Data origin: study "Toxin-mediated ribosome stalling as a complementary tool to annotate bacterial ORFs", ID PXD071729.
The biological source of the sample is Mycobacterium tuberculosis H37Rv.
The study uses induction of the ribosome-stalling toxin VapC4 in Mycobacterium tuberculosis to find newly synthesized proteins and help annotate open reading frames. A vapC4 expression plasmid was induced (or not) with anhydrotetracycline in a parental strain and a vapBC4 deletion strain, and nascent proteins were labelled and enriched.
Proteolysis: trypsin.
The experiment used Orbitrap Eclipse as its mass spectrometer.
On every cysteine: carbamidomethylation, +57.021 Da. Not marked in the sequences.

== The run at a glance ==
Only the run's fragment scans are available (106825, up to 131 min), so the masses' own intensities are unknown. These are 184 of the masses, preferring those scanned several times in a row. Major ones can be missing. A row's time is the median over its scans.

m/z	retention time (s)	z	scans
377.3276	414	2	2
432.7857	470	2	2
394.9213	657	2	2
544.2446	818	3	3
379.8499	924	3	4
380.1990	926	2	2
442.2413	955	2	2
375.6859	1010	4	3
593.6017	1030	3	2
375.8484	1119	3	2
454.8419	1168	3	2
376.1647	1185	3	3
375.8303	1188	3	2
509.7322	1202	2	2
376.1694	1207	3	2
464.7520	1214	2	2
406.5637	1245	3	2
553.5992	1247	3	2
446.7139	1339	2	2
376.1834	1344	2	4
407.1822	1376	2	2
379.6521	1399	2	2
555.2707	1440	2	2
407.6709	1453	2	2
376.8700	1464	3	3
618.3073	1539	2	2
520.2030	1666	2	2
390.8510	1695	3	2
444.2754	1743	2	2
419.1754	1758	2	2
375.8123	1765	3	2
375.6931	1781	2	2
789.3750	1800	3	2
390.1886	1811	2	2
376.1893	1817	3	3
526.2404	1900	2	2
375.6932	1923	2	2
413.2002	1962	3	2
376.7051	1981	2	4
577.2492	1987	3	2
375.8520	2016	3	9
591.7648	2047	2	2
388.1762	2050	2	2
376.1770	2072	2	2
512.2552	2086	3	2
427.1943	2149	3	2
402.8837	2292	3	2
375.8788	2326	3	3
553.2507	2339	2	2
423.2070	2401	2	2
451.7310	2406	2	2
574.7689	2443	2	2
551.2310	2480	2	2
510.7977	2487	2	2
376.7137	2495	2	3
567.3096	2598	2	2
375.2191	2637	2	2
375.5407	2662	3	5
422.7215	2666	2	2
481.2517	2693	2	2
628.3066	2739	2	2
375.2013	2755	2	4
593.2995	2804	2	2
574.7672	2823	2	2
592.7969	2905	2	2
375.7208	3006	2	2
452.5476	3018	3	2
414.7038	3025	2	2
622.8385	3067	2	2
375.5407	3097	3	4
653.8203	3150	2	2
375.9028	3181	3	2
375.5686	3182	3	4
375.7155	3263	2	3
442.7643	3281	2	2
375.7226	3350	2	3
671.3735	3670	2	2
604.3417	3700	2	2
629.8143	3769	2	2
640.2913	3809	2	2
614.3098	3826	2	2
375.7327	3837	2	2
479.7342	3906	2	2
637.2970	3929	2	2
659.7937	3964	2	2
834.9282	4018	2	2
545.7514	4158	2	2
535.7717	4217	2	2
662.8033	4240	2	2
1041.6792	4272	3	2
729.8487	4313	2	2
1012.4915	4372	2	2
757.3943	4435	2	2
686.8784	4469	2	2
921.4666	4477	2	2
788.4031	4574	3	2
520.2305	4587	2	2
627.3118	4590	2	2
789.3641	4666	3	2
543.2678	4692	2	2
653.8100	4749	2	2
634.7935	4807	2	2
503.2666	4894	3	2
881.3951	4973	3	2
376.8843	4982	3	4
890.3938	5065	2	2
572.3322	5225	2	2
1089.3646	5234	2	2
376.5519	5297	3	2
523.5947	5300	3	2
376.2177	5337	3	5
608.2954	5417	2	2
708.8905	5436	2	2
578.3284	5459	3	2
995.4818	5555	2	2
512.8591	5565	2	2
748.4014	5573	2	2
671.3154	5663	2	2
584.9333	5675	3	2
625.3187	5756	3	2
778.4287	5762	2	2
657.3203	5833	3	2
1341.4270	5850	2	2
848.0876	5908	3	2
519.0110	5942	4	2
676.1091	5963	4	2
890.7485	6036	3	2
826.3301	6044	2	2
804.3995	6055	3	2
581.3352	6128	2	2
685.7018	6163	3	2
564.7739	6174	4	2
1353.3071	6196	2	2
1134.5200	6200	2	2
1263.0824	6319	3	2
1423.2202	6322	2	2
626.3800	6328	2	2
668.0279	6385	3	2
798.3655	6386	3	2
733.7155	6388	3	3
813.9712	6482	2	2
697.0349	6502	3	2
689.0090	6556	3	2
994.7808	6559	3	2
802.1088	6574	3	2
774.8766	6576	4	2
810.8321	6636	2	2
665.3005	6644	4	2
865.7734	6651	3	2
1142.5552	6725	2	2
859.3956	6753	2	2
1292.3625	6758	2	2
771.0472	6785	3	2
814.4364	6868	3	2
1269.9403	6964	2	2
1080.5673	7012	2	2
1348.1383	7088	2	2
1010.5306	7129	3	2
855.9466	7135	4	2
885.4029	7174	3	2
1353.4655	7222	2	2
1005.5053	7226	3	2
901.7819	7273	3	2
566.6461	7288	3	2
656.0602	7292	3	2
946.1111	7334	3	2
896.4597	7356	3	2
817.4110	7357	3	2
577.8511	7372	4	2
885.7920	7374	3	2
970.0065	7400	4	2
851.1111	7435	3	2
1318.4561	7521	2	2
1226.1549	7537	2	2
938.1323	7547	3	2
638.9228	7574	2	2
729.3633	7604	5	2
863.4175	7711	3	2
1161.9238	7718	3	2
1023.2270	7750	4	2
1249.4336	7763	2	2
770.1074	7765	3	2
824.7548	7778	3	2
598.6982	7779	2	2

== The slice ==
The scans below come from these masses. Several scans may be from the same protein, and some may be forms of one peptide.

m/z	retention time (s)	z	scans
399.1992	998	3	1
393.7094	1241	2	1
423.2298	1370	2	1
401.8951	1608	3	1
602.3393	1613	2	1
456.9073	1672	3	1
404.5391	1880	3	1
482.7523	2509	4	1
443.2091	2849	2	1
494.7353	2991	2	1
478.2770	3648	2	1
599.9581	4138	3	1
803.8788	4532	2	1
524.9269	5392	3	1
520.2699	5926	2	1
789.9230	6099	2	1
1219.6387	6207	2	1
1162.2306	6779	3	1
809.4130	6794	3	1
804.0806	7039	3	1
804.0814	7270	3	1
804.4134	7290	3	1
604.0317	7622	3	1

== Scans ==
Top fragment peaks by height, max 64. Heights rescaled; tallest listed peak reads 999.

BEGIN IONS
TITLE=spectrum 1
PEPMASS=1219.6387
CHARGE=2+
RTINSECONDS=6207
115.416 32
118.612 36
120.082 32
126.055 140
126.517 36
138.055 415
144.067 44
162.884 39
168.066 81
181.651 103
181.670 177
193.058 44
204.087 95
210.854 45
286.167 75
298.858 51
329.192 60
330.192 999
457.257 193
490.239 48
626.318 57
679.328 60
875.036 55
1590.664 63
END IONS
Labelled peaks: -
Likeliest peptide: no confident match

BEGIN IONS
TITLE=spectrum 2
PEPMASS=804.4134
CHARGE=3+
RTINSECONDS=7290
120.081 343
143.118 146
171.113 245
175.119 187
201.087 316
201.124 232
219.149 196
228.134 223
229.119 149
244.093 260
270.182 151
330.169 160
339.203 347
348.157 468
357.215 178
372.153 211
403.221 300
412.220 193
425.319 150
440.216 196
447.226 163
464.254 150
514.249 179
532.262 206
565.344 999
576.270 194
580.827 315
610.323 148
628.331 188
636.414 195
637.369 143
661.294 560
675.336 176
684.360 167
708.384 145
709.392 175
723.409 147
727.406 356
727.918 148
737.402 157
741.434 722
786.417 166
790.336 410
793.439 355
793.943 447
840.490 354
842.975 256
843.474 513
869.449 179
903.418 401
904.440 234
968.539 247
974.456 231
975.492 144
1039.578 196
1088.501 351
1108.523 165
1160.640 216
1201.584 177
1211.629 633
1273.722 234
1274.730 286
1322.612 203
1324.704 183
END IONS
Labelled peaks: 464.254 = y4, 708.384 = y6 +MI, 403.221 = y7 2+ +P, 1108.523 = b11, 1322.612 = b13 +VD, 447.226 = y4-NH3, 741.434 = y7-CH4SO, 709.392 = y6 iso1
Likeliest peptide: GSGTEVTYELAVDLAVPMIGM[Oxidation]LK at M+1, probability 50%

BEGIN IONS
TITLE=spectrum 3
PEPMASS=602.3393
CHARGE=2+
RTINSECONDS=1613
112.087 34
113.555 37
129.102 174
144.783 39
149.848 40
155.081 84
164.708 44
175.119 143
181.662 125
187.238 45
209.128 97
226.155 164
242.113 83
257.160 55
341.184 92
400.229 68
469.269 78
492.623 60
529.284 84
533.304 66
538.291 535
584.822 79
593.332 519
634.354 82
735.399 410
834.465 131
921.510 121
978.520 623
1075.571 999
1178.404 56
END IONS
Labelled peaks: 175.119 = y1 +R, 533.304 = y5, 634.354 = y6 +T, 735.399 = y7 +T, 834.465 = y8 +V, 921.510 = y9 +S, 978.520 = y10 +G, 1075.571 = y11 +P, 538.291 = y11 2+, 226.155 = b2 +KP, 257.160 = y2-NH3, 529.284 = y11-H2O 2+, 209.128 = b2-NH3, 593.332 = precursor-H2O 2+, 155.081 = int PG, 242.113 = int PGS, 341.184 = int PGSV, 112.087 = imm(R-NH3)
Likeliest peptide: KPGSVTTTSAVR, probability 99%

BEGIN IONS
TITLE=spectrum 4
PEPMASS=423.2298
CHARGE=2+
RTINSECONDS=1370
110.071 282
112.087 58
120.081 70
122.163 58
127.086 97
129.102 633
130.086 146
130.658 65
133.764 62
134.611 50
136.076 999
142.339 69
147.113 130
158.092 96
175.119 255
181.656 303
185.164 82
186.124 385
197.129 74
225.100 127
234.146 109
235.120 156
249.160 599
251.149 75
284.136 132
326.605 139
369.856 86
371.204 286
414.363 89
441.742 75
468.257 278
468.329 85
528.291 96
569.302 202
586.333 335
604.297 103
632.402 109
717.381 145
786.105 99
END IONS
Labelled peaks: 147.113 = y1 +K, 234.146 = y2 +S, 371.204 = y3 +H, 468.257 = y4 +P, 569.302 = y5 +T, 129.102 = y1-H2O, 130.086 = y1-NH3, 249.160 = a2, 225.100 = int HS, 235.120 = int PH, 110.071 = imm(H), 136.076 = imm(Y)
Likeliest peptide: YLTPHSK, probability 90%

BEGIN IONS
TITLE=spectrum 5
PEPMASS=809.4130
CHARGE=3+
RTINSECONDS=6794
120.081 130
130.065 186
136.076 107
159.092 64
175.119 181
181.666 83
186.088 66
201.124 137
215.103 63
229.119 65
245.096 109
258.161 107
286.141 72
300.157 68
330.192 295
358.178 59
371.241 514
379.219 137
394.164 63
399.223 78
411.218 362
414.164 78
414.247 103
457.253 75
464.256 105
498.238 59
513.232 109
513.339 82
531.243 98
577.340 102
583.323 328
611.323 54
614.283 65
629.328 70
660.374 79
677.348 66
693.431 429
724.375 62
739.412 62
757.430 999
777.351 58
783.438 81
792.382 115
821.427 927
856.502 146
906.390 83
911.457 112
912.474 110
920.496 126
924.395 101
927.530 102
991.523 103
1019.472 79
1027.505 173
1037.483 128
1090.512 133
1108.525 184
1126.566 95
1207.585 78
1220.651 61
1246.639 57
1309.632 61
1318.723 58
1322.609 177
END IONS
Labelled peaks: 464.256 = y4, 577.340 = y5 +I, 724.375 = y6 +M[Oxidation], 821.427 = y7 +P, 411.218 = y7 2+, 920.496 = y8 +V, 991.523 = y9 +A, 1318.723 = y12 +VDL, 531.243 = b6, 924.395 = b9 +TYE, 1037.483 = b10 +L, 1108.525 = b11 +A, 1207.585 = b12 +V, 1322.609 = b13 +D, 513.339 = y5-CH4SO, 660.374 = y6-CH4SO, 757.430 = y7-CH4SO, 379.219 = y7-CH4SO 2+, 856.502 = y8-CH4SO, 927.530 = y9-CH4SO, 414.164 = b5-H2O, 513.232 = b6-H2O, 614.283 = b7-H2O, 777.351 = b8-H2O, 906.390 = b9-H2O, 1019.472 = b10-H2O, 1090.512 = b11-H2O, 286.141 = int AVD, 300.157 = int DLA, 358.178 = int PM[Oxidation]I, 394.164 = int TYE, 399.223 = int LAVD, 136.076 = imm(Y)
Likeliest peptide: GSGTEVTYELAVDLAVPM[Oxidation]IGM[Oxidation]LK, probability 99%

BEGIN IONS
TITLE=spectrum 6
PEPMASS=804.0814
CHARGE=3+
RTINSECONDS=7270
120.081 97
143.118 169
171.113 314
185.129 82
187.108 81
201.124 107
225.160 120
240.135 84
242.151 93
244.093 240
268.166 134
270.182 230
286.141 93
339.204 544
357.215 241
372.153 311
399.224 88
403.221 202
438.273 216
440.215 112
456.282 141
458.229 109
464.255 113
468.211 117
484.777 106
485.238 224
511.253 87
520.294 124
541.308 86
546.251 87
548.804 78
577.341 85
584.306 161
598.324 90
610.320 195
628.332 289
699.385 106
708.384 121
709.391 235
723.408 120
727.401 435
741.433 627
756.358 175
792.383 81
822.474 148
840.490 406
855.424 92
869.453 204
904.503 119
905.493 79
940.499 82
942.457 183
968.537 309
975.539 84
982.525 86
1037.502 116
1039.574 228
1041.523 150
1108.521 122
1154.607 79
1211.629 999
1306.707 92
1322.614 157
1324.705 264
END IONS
Compared with scan 5, this peptide measures about 15.99 Da lighter. Shared peaks include scan 5's b11, b13, y4 and y5. Shifted by that mass, divided by the ion's charge: scan 5's y6 to 708.384, y7 2+ to 403.221, y8 to 904.503, y9 to 975.539.
Labelled peaks: 464.255 = y4, 577.341 = y5 +I, 708.384 = y6 +M, 403.221 = y7 2+ +P, 904.503 = y8 +V, 975.539 = y9 +A, 940.499 = y17 2+, 1108.521 = b11, 1322.614 = b13 +VD, 741.433 = y7-CH4SO
Likeliest peptide: GSGTEVTYELAVDLAVPMIGM[Oxidation]LK, probability 90%

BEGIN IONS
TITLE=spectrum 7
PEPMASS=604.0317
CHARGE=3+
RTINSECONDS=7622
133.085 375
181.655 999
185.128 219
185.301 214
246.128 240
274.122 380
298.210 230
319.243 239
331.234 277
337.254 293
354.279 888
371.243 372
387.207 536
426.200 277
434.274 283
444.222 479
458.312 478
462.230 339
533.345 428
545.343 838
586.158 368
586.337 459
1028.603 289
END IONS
Labelled peaks: 458.312 = y4, 545.343 = y5 +S, 1028.603 = y10, 185.128 = b2 +IA, 298.210 = b3 +I
Likeliest peptide: IAIIGGGSIGEALLSGLLR, probability 90%

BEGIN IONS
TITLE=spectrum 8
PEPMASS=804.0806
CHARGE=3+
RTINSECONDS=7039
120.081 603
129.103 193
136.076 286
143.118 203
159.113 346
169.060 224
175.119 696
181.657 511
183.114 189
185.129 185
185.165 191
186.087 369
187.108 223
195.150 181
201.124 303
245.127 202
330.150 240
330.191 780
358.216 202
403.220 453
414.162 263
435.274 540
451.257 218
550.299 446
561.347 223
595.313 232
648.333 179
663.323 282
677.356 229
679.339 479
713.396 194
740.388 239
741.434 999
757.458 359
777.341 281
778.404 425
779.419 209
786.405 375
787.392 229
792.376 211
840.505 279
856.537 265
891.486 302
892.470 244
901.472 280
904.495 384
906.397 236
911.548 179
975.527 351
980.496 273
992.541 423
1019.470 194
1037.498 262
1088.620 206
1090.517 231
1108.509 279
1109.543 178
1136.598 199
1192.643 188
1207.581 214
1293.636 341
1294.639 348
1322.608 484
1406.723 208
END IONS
Same precursor as scan 6, but 4 min earlier. A modification may sit on another residue here, which would move the fragments between the two sites. Recurring here: that scan's b11, b13, y7 2+, y8 and y9.
Labelled peaks: 561.347 = y5, 403.220 = y7 2+ +PM[Oxidation], 904.495 = y8 +V, 975.527 = y9 +A, 1088.620 = y10 +L, 1037.498 = b10, 1108.509 = b11 +A, 1207.581 = b12 +V, 1322.608 = b13 +D, 129.103 = y1-H2O, 741.434 = y7-CH4SO, 840.505 = y8-CH4SO, 414.162 = b5-H2O, 777.341 = b8-H2O, 906.397 = b9-H2O, 1019.470 = b10-H2O, 1090.517 = b11-H2O, 136.076 = imm(Y)
Likeliest peptide: GSGTEVTYELAVDLAVPM[Oxidation]IGMLK, probability 80% or GSGTEVTYELAVDLAVPMIGM[Oxidation]LK, probability 10%

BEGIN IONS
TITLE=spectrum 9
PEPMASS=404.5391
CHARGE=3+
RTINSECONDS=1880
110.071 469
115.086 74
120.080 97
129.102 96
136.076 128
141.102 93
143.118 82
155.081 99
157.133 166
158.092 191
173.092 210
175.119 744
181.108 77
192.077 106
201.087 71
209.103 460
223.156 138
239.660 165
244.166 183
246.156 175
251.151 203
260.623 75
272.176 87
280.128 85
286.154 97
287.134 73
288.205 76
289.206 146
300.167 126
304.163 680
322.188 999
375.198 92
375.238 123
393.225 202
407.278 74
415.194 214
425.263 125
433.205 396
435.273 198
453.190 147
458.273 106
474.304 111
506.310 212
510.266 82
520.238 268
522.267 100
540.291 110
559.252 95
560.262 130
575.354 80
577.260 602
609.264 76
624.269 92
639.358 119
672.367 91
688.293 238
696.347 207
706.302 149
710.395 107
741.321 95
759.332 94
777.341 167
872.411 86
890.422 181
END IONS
Labelled peaks: 175.119 = y1 +R, 304.163 = y2 +E, 433.205 = y3 +E, 520.238 = y4 +S, 260.623 = y4 2+, 577.260 = y5 +G, 706.302 = y6 +E, 777.341 = y7 +A, 890.422 = y8 +L, 322.188 = b3 +LAH, 435.273 = b4 +L, 506.310 = b5 +A, 158.092 = y1-NH3, 286.154 = y2-H2O, 287.134 = y2-NH3, 415.194 = y3-H2O, 559.252 = y5-H2O, 280.128 = y5-H2O 2+, 688.293 = y6-H2O, 759.332 = y7-H2O, 872.411 = y8-H2O, 157.133 = a2, 407.278 = a4, 173.092 = int AE-CO, 181.108 = int AH-CO, 201.087 = int AE, 209.103 = int AH, 223.156 = int HL-CO, 251.151 = int HL, 393.225 = int AHLA, 110.071 = imm(H)
Likeliest peptide: LAHLAEGSEER, probability 99%
Further peaks fit a co-eluting peptide: VAVDHLR (2+, m/z 405.24): 288.205 = y2, 425.263 = y3, 522.267 = b5, 540.291 = y4, 639.358 = y5, 710.395 = y6

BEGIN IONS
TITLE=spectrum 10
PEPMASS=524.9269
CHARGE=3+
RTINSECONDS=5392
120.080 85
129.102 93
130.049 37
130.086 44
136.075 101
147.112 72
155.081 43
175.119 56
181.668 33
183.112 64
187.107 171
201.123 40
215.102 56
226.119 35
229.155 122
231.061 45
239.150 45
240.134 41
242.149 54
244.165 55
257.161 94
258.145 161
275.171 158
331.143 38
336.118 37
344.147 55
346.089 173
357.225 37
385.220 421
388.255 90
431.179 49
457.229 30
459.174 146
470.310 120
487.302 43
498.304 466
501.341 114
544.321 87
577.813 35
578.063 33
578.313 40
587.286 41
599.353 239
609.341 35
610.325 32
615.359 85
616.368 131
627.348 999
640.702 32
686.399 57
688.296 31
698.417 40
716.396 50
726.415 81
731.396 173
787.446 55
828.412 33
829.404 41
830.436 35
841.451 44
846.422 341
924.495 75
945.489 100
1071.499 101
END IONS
Labelled peaks: 147.112 = y1 +K, 924.495 = y8, 215.102 = b2 +DV, 129.102 = y1-H2O, 130.086 = y1-NH3, 187.107 = a2, 136.075 = imm(Y)
Likeliest peptide: DVGDYVAEQLAQHK, probability 40% or DVGDYVAEQLAHQK, probability 20%
Further peaks fit a co-eluting peptide: RVEIEVDDDLIQK (3+, m/z 524.61): 275.171 = y2, 385.220 = b3, 388.255 = y3, 498.304 = b4, 501.341 = y4, 616.368 = y5, 627.348 = b5, 726.415 = b6, 731.396 = y6, 846.422 = y7, 945.489 = y8, 1071.499 = b9

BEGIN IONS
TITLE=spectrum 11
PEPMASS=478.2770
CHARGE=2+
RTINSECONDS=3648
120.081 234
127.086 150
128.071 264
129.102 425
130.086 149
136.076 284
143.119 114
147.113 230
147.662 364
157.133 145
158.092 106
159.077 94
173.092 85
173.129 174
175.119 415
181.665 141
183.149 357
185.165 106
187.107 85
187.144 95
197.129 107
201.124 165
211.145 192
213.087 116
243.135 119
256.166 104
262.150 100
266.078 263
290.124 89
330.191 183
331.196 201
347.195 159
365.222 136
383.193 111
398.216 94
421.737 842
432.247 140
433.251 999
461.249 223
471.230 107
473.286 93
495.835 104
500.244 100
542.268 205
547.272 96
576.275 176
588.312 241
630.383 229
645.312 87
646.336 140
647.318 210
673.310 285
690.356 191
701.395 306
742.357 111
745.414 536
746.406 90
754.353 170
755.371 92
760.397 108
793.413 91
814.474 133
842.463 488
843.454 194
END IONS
Labelled peaks: 147.113 = y1 +K, 347.195 = y3 +AE, 630.383 = y6 +GLI, 745.414 = y7 +D, 842.463 = y8 +P, 421.737 = y8 2+, 211.145 = b2 +IP, 383.193 = b4 +DG, 129.102 = y1-H2O, 130.086 = y1-NH3, 183.149 = a2
Likeliest peptide: IPDGLIAEK, probability 99%
Further peaks fit a co-eluting peptide: AALLDQVAR (2+, m/z 478.78): 175.119 = y1, 256.166 = b3, 473.286 = y4, 588.312 = y5, 701.395 = y6, 814.474 = y7

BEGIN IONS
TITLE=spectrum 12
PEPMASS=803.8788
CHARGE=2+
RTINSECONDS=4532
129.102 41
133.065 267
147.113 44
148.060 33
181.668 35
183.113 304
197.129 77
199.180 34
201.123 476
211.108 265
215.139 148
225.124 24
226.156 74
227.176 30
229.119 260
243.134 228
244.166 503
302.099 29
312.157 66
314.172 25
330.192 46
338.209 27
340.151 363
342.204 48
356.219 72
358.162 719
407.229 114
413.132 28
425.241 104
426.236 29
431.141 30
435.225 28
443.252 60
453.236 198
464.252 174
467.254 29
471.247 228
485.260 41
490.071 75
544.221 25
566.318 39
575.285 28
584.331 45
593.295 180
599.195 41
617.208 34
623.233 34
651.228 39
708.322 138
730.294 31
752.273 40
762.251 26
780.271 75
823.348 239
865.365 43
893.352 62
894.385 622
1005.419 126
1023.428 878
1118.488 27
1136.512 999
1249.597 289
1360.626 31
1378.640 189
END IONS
Labelled peaks: 147.113 = y1 +K, 244.166 = y2 +P, 407.229 = y3 +Y, 464.252 = y4 +G, 593.295 = y5 +E, 708.322 = y6 +D, 823.348 = y7 +D, 894.385 = y8 +A, 1023.428 = y9 +E, 1136.512 = y10 +L, 1249.597 = y11 +I, 1378.640 = y12 +E, 229.119 = b2 +EV, 358.162 = b3 +E, 471.247 = b4 +I, 584.331 = b5 +L, 129.102 = y1-H2O, 226.156 = y2-H2O, 575.285 = y5-H2O, 1005.419 = y9-H2O, 1360.626 = y12-H2O, 211.108 = b2-H2O, 340.151 = b3-H2O, 453.236 = b4-H2O, 566.318 = b5-H2O, 201.123 = a2, 443.252 = a4, 199.180 = int IL-CO, 215.139 = int EI-CO, 225.124 = int EI-H2O, 227.176 = int IL, 243.134 = int EI, 302.099 = int ADD, 314.172 = int LEA, 338.209 = int EIL-H2O, 342.204 = int VEI, 356.219 = int EIL, 431.141 = int EADD, 485.260 = int EILE
Likeliest peptide: EVEILEADDEGYPK, probability 99%

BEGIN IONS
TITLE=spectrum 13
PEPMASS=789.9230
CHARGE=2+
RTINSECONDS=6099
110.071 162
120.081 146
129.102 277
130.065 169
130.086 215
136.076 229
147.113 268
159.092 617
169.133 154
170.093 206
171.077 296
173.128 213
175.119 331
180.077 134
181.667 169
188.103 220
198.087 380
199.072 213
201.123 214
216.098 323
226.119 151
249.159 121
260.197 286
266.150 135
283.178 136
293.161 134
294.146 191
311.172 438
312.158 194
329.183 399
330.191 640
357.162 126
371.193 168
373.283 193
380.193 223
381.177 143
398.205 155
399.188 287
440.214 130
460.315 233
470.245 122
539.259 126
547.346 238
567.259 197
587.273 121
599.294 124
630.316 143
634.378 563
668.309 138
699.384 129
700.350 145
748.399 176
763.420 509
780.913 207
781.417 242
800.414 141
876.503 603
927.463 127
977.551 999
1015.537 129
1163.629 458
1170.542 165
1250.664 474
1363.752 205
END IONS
Labelled peaks: 147.113 = y1 +K, 260.197 = y2 +L, 373.283 = y3 +L, 460.315 = y4 +S, 547.346 = y5 +S, 634.378 = y6 +S, 763.420 = y7 +E, 876.503 = y8 +L, 977.551 = y9 +T, 1163.629 = y10 +W, 1250.664 = y11 +S, 1363.752 = y12 +L, 216.098 = b2 +QS, 329.183 = b3 +L, 129.102 = y1-H2O, 130.086 = y1-NH3, 198.087 = b2-H2O, 199.072 = b2-NH3, 311.172 = b3-H2O, 312.158 = b3-NH3, 398.205 = b4-H2O, 399.188 = b4-NH3, 927.463 = b8-H2O, 188.103 = a2, 780.913 = precursor-H2O 2+, 781.417 = precursor-NH3 2+, 173.128 = int SL-CO, 201.123 = int SL, 159.092 = imm(W)
Likeliest peptide: QSLSWTLESSSLLK, probability 99%

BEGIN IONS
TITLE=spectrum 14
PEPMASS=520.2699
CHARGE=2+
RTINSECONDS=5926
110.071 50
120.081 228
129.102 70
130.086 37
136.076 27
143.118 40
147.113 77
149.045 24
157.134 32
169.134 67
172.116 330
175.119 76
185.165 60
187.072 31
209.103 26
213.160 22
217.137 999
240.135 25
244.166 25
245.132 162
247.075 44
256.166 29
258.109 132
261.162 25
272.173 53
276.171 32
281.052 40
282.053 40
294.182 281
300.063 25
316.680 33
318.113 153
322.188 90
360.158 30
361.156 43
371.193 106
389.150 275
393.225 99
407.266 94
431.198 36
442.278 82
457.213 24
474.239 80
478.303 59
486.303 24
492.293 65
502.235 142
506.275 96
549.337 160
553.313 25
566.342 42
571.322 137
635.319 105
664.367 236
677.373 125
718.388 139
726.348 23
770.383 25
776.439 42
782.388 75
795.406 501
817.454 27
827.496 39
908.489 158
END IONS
Labelled peaks: 147.113 = y1 +K, 294.182 = y2 +F, 407.266 = y3 +I, 478.303 = y4 +A, 549.337 = y5 +A, 664.367 = y6 +D, 795.406 = y7 +M, 908.489 = y8 +L, 245.132 = b2 +ML, 129.102 = y1-H2O, 130.086 = y1-NH3, 276.171 = y2-H2O, 217.137 = a2, 187.072 = int DA, 247.075 = int MD, 256.166 = int AAI, 258.109 = int DAA, 261.162 = int IF, 318.113 = int MDA, 360.158 = int LMD, 371.193 = int DAAI, 389.150 = int MDAA, 431.198 = int LMDA, 120.081 = imm(F)
Likeliest peptide: MLMDAAIFK, probability 99%

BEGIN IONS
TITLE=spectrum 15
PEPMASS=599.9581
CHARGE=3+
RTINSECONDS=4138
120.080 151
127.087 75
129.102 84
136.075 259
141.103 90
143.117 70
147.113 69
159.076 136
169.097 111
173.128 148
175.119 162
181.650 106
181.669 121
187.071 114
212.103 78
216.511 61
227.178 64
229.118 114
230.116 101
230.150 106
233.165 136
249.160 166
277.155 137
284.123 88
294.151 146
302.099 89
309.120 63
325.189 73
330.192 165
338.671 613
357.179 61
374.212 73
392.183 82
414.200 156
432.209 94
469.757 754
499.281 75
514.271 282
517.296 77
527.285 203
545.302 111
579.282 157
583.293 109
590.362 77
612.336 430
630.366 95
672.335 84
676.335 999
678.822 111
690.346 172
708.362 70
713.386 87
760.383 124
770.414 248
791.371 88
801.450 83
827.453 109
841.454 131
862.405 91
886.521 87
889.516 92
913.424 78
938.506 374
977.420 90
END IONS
Labelled peaks: 147.113 = y1 +K, 294.151 = y2 +M[Oxidation], 579.282 = y5 +GEV, 676.335 = y6 +P, 338.671 = y6 2+, 791.371 = y7 +D, 862.405 = y8 +A, 977.420 = y9 +D, 432.209 = b4, 545.302 = b5 +I, 708.362 = b6 +Y, 129.102 = y1-H2O, 230.150 = y2-CH4SO, 612.336 = y6-CH4SO, 913.424 = y9-CH4SO, 414.200 = b4-H2O, 527.285 = b5-H2O, 690.346 = b6-H2O, 284.123 = int ADP, 302.099 = int DAD, 392.183 = int YID, 136.075 = imm(Y)
Likeliest peptide: TTQTIYIDADPGEVM[Oxidation]K, probability 99%

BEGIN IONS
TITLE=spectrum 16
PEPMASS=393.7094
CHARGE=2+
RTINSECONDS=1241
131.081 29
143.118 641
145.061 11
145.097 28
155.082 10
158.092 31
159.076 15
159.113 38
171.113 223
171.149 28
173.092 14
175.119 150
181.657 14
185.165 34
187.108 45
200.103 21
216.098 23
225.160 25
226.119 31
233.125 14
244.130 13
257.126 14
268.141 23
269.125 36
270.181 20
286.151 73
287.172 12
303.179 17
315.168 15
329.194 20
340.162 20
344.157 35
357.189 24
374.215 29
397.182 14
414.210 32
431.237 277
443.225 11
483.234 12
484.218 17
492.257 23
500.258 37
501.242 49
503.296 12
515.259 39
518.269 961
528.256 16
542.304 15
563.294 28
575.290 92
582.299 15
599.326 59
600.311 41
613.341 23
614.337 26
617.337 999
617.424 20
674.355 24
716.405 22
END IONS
Labelled peaks: -
Likeliest peptide: no reliable match
A peptide near this m/z would explain some peaks: AVVSGAQR (2+, m/z 394.23): 171.113 = b2, 175.119 = y1, 270.181 = b3, 303.179 = y2, 374.215 = y3, 431.237 = y4, 518.269 = y5, 617.337 = y6, 716.405 = y7

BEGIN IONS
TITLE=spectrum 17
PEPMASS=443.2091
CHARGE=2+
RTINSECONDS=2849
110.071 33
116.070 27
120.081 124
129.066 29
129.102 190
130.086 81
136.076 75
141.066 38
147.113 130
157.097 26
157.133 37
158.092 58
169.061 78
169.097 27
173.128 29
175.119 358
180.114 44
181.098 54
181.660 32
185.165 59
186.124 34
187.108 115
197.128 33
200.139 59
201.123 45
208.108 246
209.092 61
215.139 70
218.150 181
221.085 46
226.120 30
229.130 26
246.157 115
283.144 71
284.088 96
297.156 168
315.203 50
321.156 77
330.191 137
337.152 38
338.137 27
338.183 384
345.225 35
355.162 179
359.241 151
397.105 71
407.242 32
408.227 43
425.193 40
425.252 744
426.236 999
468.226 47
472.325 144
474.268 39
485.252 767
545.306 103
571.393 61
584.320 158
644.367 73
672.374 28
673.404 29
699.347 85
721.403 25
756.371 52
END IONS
Labelled peaks: 175.119 = y1 +R, 338.183 = y2 +Y, 485.252 = y3 +F, 584.320 = y4 +V, 699.347 = y5 +D, 756.371 = y6 +G, 158.092 = y1-NH3, 321.156 = y2-NH3, 468.226 = y3-NH3, 169.061 = b2-H2O, 284.088 = b3-H2O, 120.081 = imm(F), 136.076 = imm(Y)
Likeliest peptide: EGDVFYR, probability 99%

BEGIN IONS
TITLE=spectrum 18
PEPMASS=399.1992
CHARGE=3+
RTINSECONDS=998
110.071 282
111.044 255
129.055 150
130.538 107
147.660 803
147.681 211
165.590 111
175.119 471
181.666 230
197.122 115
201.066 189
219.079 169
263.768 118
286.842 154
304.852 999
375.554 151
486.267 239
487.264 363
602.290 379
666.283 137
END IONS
Labelled peaks: -
Likeliest peptide: no reliable match

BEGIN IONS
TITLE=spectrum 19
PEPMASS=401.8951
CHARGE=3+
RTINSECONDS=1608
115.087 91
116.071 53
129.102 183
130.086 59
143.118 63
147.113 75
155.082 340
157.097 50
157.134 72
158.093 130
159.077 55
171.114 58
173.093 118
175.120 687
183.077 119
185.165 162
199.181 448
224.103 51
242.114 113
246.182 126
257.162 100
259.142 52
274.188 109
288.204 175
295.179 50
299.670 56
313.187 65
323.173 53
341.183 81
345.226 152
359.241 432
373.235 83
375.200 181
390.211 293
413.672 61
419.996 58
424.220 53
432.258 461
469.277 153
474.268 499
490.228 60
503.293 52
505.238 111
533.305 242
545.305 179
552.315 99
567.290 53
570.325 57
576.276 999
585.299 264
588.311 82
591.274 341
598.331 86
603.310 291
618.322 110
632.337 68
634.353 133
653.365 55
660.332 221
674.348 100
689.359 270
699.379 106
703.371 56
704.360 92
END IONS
The same neutral mass as scan 3, in a different charge state and at about the same time. Shared peaks include that scan's y1, y5 and y6.
Labelled peaks: 175.120 = y1 +R, 274.188 = y2 +V, 345.226 = y3 +A, 432.258 = y4 +S, 533.305 = y5 +T, 634.353 = y6 +T, 469.277 = b5, 570.325 = b6 +T, 158.093 = y1-NH3, 257.162 = y2-NH3, 552.315 = b6-H2O, 653.365 = b7-H2O, 224.103 = int PGS-H2O, 242.114 = int PGS, 341.183 = int PGSV
Likeliest peptide: KPGSVTTTSAVR, probability 99%

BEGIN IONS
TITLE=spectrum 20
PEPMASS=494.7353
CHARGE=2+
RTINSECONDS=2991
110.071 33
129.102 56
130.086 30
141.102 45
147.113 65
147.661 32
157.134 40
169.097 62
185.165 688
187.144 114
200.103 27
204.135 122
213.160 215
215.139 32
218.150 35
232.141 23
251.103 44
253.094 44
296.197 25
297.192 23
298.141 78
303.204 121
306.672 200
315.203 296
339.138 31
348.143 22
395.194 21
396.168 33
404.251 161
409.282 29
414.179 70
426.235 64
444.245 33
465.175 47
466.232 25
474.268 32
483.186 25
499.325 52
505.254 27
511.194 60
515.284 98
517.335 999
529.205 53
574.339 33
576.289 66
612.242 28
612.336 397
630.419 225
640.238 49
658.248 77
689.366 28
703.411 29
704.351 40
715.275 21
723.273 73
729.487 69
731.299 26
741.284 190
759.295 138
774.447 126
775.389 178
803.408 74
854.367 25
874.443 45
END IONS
Labelled peaks: 147.113 = y1 +K, 129.102 = y1-H2O, 130.086 = y1-NH3, 251.103 = a2
Likeliest peptide: DYTAIYDK, probability 60%
Further peaks fit a co-eluting peptide: EFHDETLPAEPAK (3+, m/z 495.24): 218.150 = y2, 315.203 = y3, 414.179 = b3, 444.245 = y4, 515.284 = y5, 529.205 = b4, 612.336 = y6, 658.248 = b5, 759.295 = b6

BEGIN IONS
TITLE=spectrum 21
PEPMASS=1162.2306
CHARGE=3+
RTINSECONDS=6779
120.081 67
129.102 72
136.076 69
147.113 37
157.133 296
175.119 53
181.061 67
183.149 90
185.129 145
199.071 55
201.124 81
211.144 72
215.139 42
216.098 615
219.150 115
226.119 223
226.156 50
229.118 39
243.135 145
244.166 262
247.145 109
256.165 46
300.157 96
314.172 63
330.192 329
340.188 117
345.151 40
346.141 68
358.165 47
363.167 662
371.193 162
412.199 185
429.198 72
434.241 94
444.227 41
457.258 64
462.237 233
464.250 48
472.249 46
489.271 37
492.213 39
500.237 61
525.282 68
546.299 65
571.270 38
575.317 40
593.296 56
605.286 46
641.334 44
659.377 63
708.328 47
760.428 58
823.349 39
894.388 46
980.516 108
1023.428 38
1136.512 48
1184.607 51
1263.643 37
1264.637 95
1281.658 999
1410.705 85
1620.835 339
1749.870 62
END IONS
Against scan 12, this peptide measures about 1877.93 Da heavier. The peaks in common include scan 12's y1, y2, y4, y5, y7, y8, y9 and y10.
Labelled peaks: 147.113 = y1 +K, 244.166 = y2 +P, 464.250 = y4 +GY, 593.296 = y5 +E, 823.349 = y7 +DD, 894.388 = y8 +A, 1023.428 = y9 +E, 1136.512 = y10 +L, 185.129 = b2 +AI, 256.165 = b3 +A, 371.193 = b4 +D, 129.102 = y1-H2O, 226.156 = y2-H2O, 157.133 = a2, 136.076 = imm(Y)
Likeliest peptide: AIADIEAYPQWISEYKEVEILEADDEGYPK, probability 90%
Further peaks fit a co-eluting peptide: SQFVIEPLEPGFGYTLGNSLR (2+, m/z 1162.60): 175.119 = y1, 216.098 = b2, 363.167 = b3, 462.237 = b4, 546.299 = y5, 575.317 = b5, 760.428 = y7, 980.516 = y9, 1184.607 = y11, 1281.658 = y12, 1410.705 = y13, 1620.835 = y15

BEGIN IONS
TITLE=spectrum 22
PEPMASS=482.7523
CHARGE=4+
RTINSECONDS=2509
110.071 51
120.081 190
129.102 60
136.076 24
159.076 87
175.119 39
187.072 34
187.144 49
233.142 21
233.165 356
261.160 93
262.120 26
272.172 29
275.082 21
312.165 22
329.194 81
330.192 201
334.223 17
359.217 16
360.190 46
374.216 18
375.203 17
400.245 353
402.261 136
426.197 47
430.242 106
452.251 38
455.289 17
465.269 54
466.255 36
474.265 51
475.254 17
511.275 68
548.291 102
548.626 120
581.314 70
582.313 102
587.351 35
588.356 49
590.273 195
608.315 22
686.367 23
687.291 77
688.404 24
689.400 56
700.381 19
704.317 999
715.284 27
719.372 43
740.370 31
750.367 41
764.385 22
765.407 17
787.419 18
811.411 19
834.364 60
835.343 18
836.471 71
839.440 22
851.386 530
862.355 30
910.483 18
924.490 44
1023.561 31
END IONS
Labelled peaks: 175.119 = y1 +R, 374.216 = y3 +QA, 511.275 = y4 +H, 582.313 = y5 +A, 719.372 = y6 +H, 360.190 = y6 2+, 452.251 = y8 2+ +AL, 548.291 = y15 3+, 581.314 = y16 3+ +V, 187.072 = b2 +DA, 811.411 = b8, 910.483 = b9 +V, 159.076 = a2, 110.071 = imm(H), 548.626 = y15 3+ iso1
Likeliest peptide: DAVSNARPVDALHAHQAR, probability 90%
Further peaks fit a co-eluting peptide: IFNCTGPR (2+, m/z 482.74): 261.160 = b2, 272.172 = y2, 329.194 = y3, 375.203 = b3, 430.242 = y4, 590.273 = y5, 704.317 = y6, 851.386 = y7

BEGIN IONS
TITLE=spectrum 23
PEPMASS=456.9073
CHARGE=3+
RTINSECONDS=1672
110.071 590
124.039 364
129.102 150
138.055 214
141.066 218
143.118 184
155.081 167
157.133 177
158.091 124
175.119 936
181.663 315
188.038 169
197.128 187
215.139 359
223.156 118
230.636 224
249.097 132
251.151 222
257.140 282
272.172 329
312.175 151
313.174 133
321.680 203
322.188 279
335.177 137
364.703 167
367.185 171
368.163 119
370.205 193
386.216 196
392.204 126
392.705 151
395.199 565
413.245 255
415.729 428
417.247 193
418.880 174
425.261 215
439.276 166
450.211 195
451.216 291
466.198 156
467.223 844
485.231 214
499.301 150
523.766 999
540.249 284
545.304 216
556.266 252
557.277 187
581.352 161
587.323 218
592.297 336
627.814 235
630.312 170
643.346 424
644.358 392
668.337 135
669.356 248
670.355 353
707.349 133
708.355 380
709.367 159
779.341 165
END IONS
Labelled peaks: 175.119 = y1 +R, 230.636 = y3 2+ +ER, 367.185 = y6 2+ +GSE, 467.223 = y8 2+ +AE, 523.766 = y9 2+ +L, 592.297 = y10 2+ +H, 395.199 = y10 3+, 627.814 = y11 2+ +A, 418.880 = y11 3+, 322.188 = b3 +LAH, 158.091 = y1-NH3, 157.133 = a2, 110.071 = imm(H)
Likeliest peptide: LAHLAEGSEERR at M+1, probability 99%

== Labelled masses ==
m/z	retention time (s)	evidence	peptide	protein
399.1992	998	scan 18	unlabelled	-
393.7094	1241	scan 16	unlabelled	-
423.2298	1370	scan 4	YLTPHSK	narG
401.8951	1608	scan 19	KPGSVTTTSAVR	folE
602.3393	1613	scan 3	KPGSVTTTSAVR	folE
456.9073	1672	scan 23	LAHLAEGSEERR at M+1	narG
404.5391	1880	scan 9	LAHLAEGSEER	narG
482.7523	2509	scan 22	DAVSNARPVDALHAHQAR	Rv2175c
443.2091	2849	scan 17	EGDVFYR	narG
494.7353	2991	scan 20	DYTAIYDK (uncertain)	narG, if the peptide is right
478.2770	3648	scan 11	IPDGLIAEK	Rv3254
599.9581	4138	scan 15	TTQTIYIDADPGEVM[Oxidation]K	TB16.3
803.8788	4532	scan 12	EVEILEADDEGYPK	TB16.3
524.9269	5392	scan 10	DVGDYVAEQLAQHK (only a guess)	narG, if the peptide is right
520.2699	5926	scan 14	MLMDAAIFK	TB16.3
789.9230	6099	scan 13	QSLSWTLESSSLLK	TB16.3
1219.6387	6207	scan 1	unlabelled	-
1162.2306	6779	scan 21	AIADIEAYPQWISEYKEVEILEADDEGYPK	TB16.3
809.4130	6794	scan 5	GSGTEVTYELAVDLAVPM[Oxidation]IGM[Oxidation]LK	TB16.3
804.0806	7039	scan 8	GSGTEVTYELAVDLAVPM[Oxidation]IGMLK (site uncertain)	TB16.3
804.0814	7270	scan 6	GSGTEVTYELAVDLAVPMIGM[Oxidation]LK	TB16.3
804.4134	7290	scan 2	GSGTEVTYELAVDLAVPMIGM[Oxidation]LK at M+1 (only a guess)	TB16.3, if the peptide is right
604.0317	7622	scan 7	IAIIGGGSIGEALLSGLLR	proC

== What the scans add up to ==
- Scans 4, 9, 17 and 23: 4 peptides of Nitrate reductase alpha subunit (narG, P9WJQ3). These scans cover residues 41-47, 980-991 and 1087-1093 of its 1232 residues. Scans 10 and 20 may belong here too.
- Scans 5, 6, 8, 12, 13, 14, 15 and 21: 6 peptides of Conserved protein TB16.3 (TB16.3, O53519). These scans cover residues 5-50, 54-62, 76-89 and 101-123 of its 144 residues. Scan 2 may belong here too.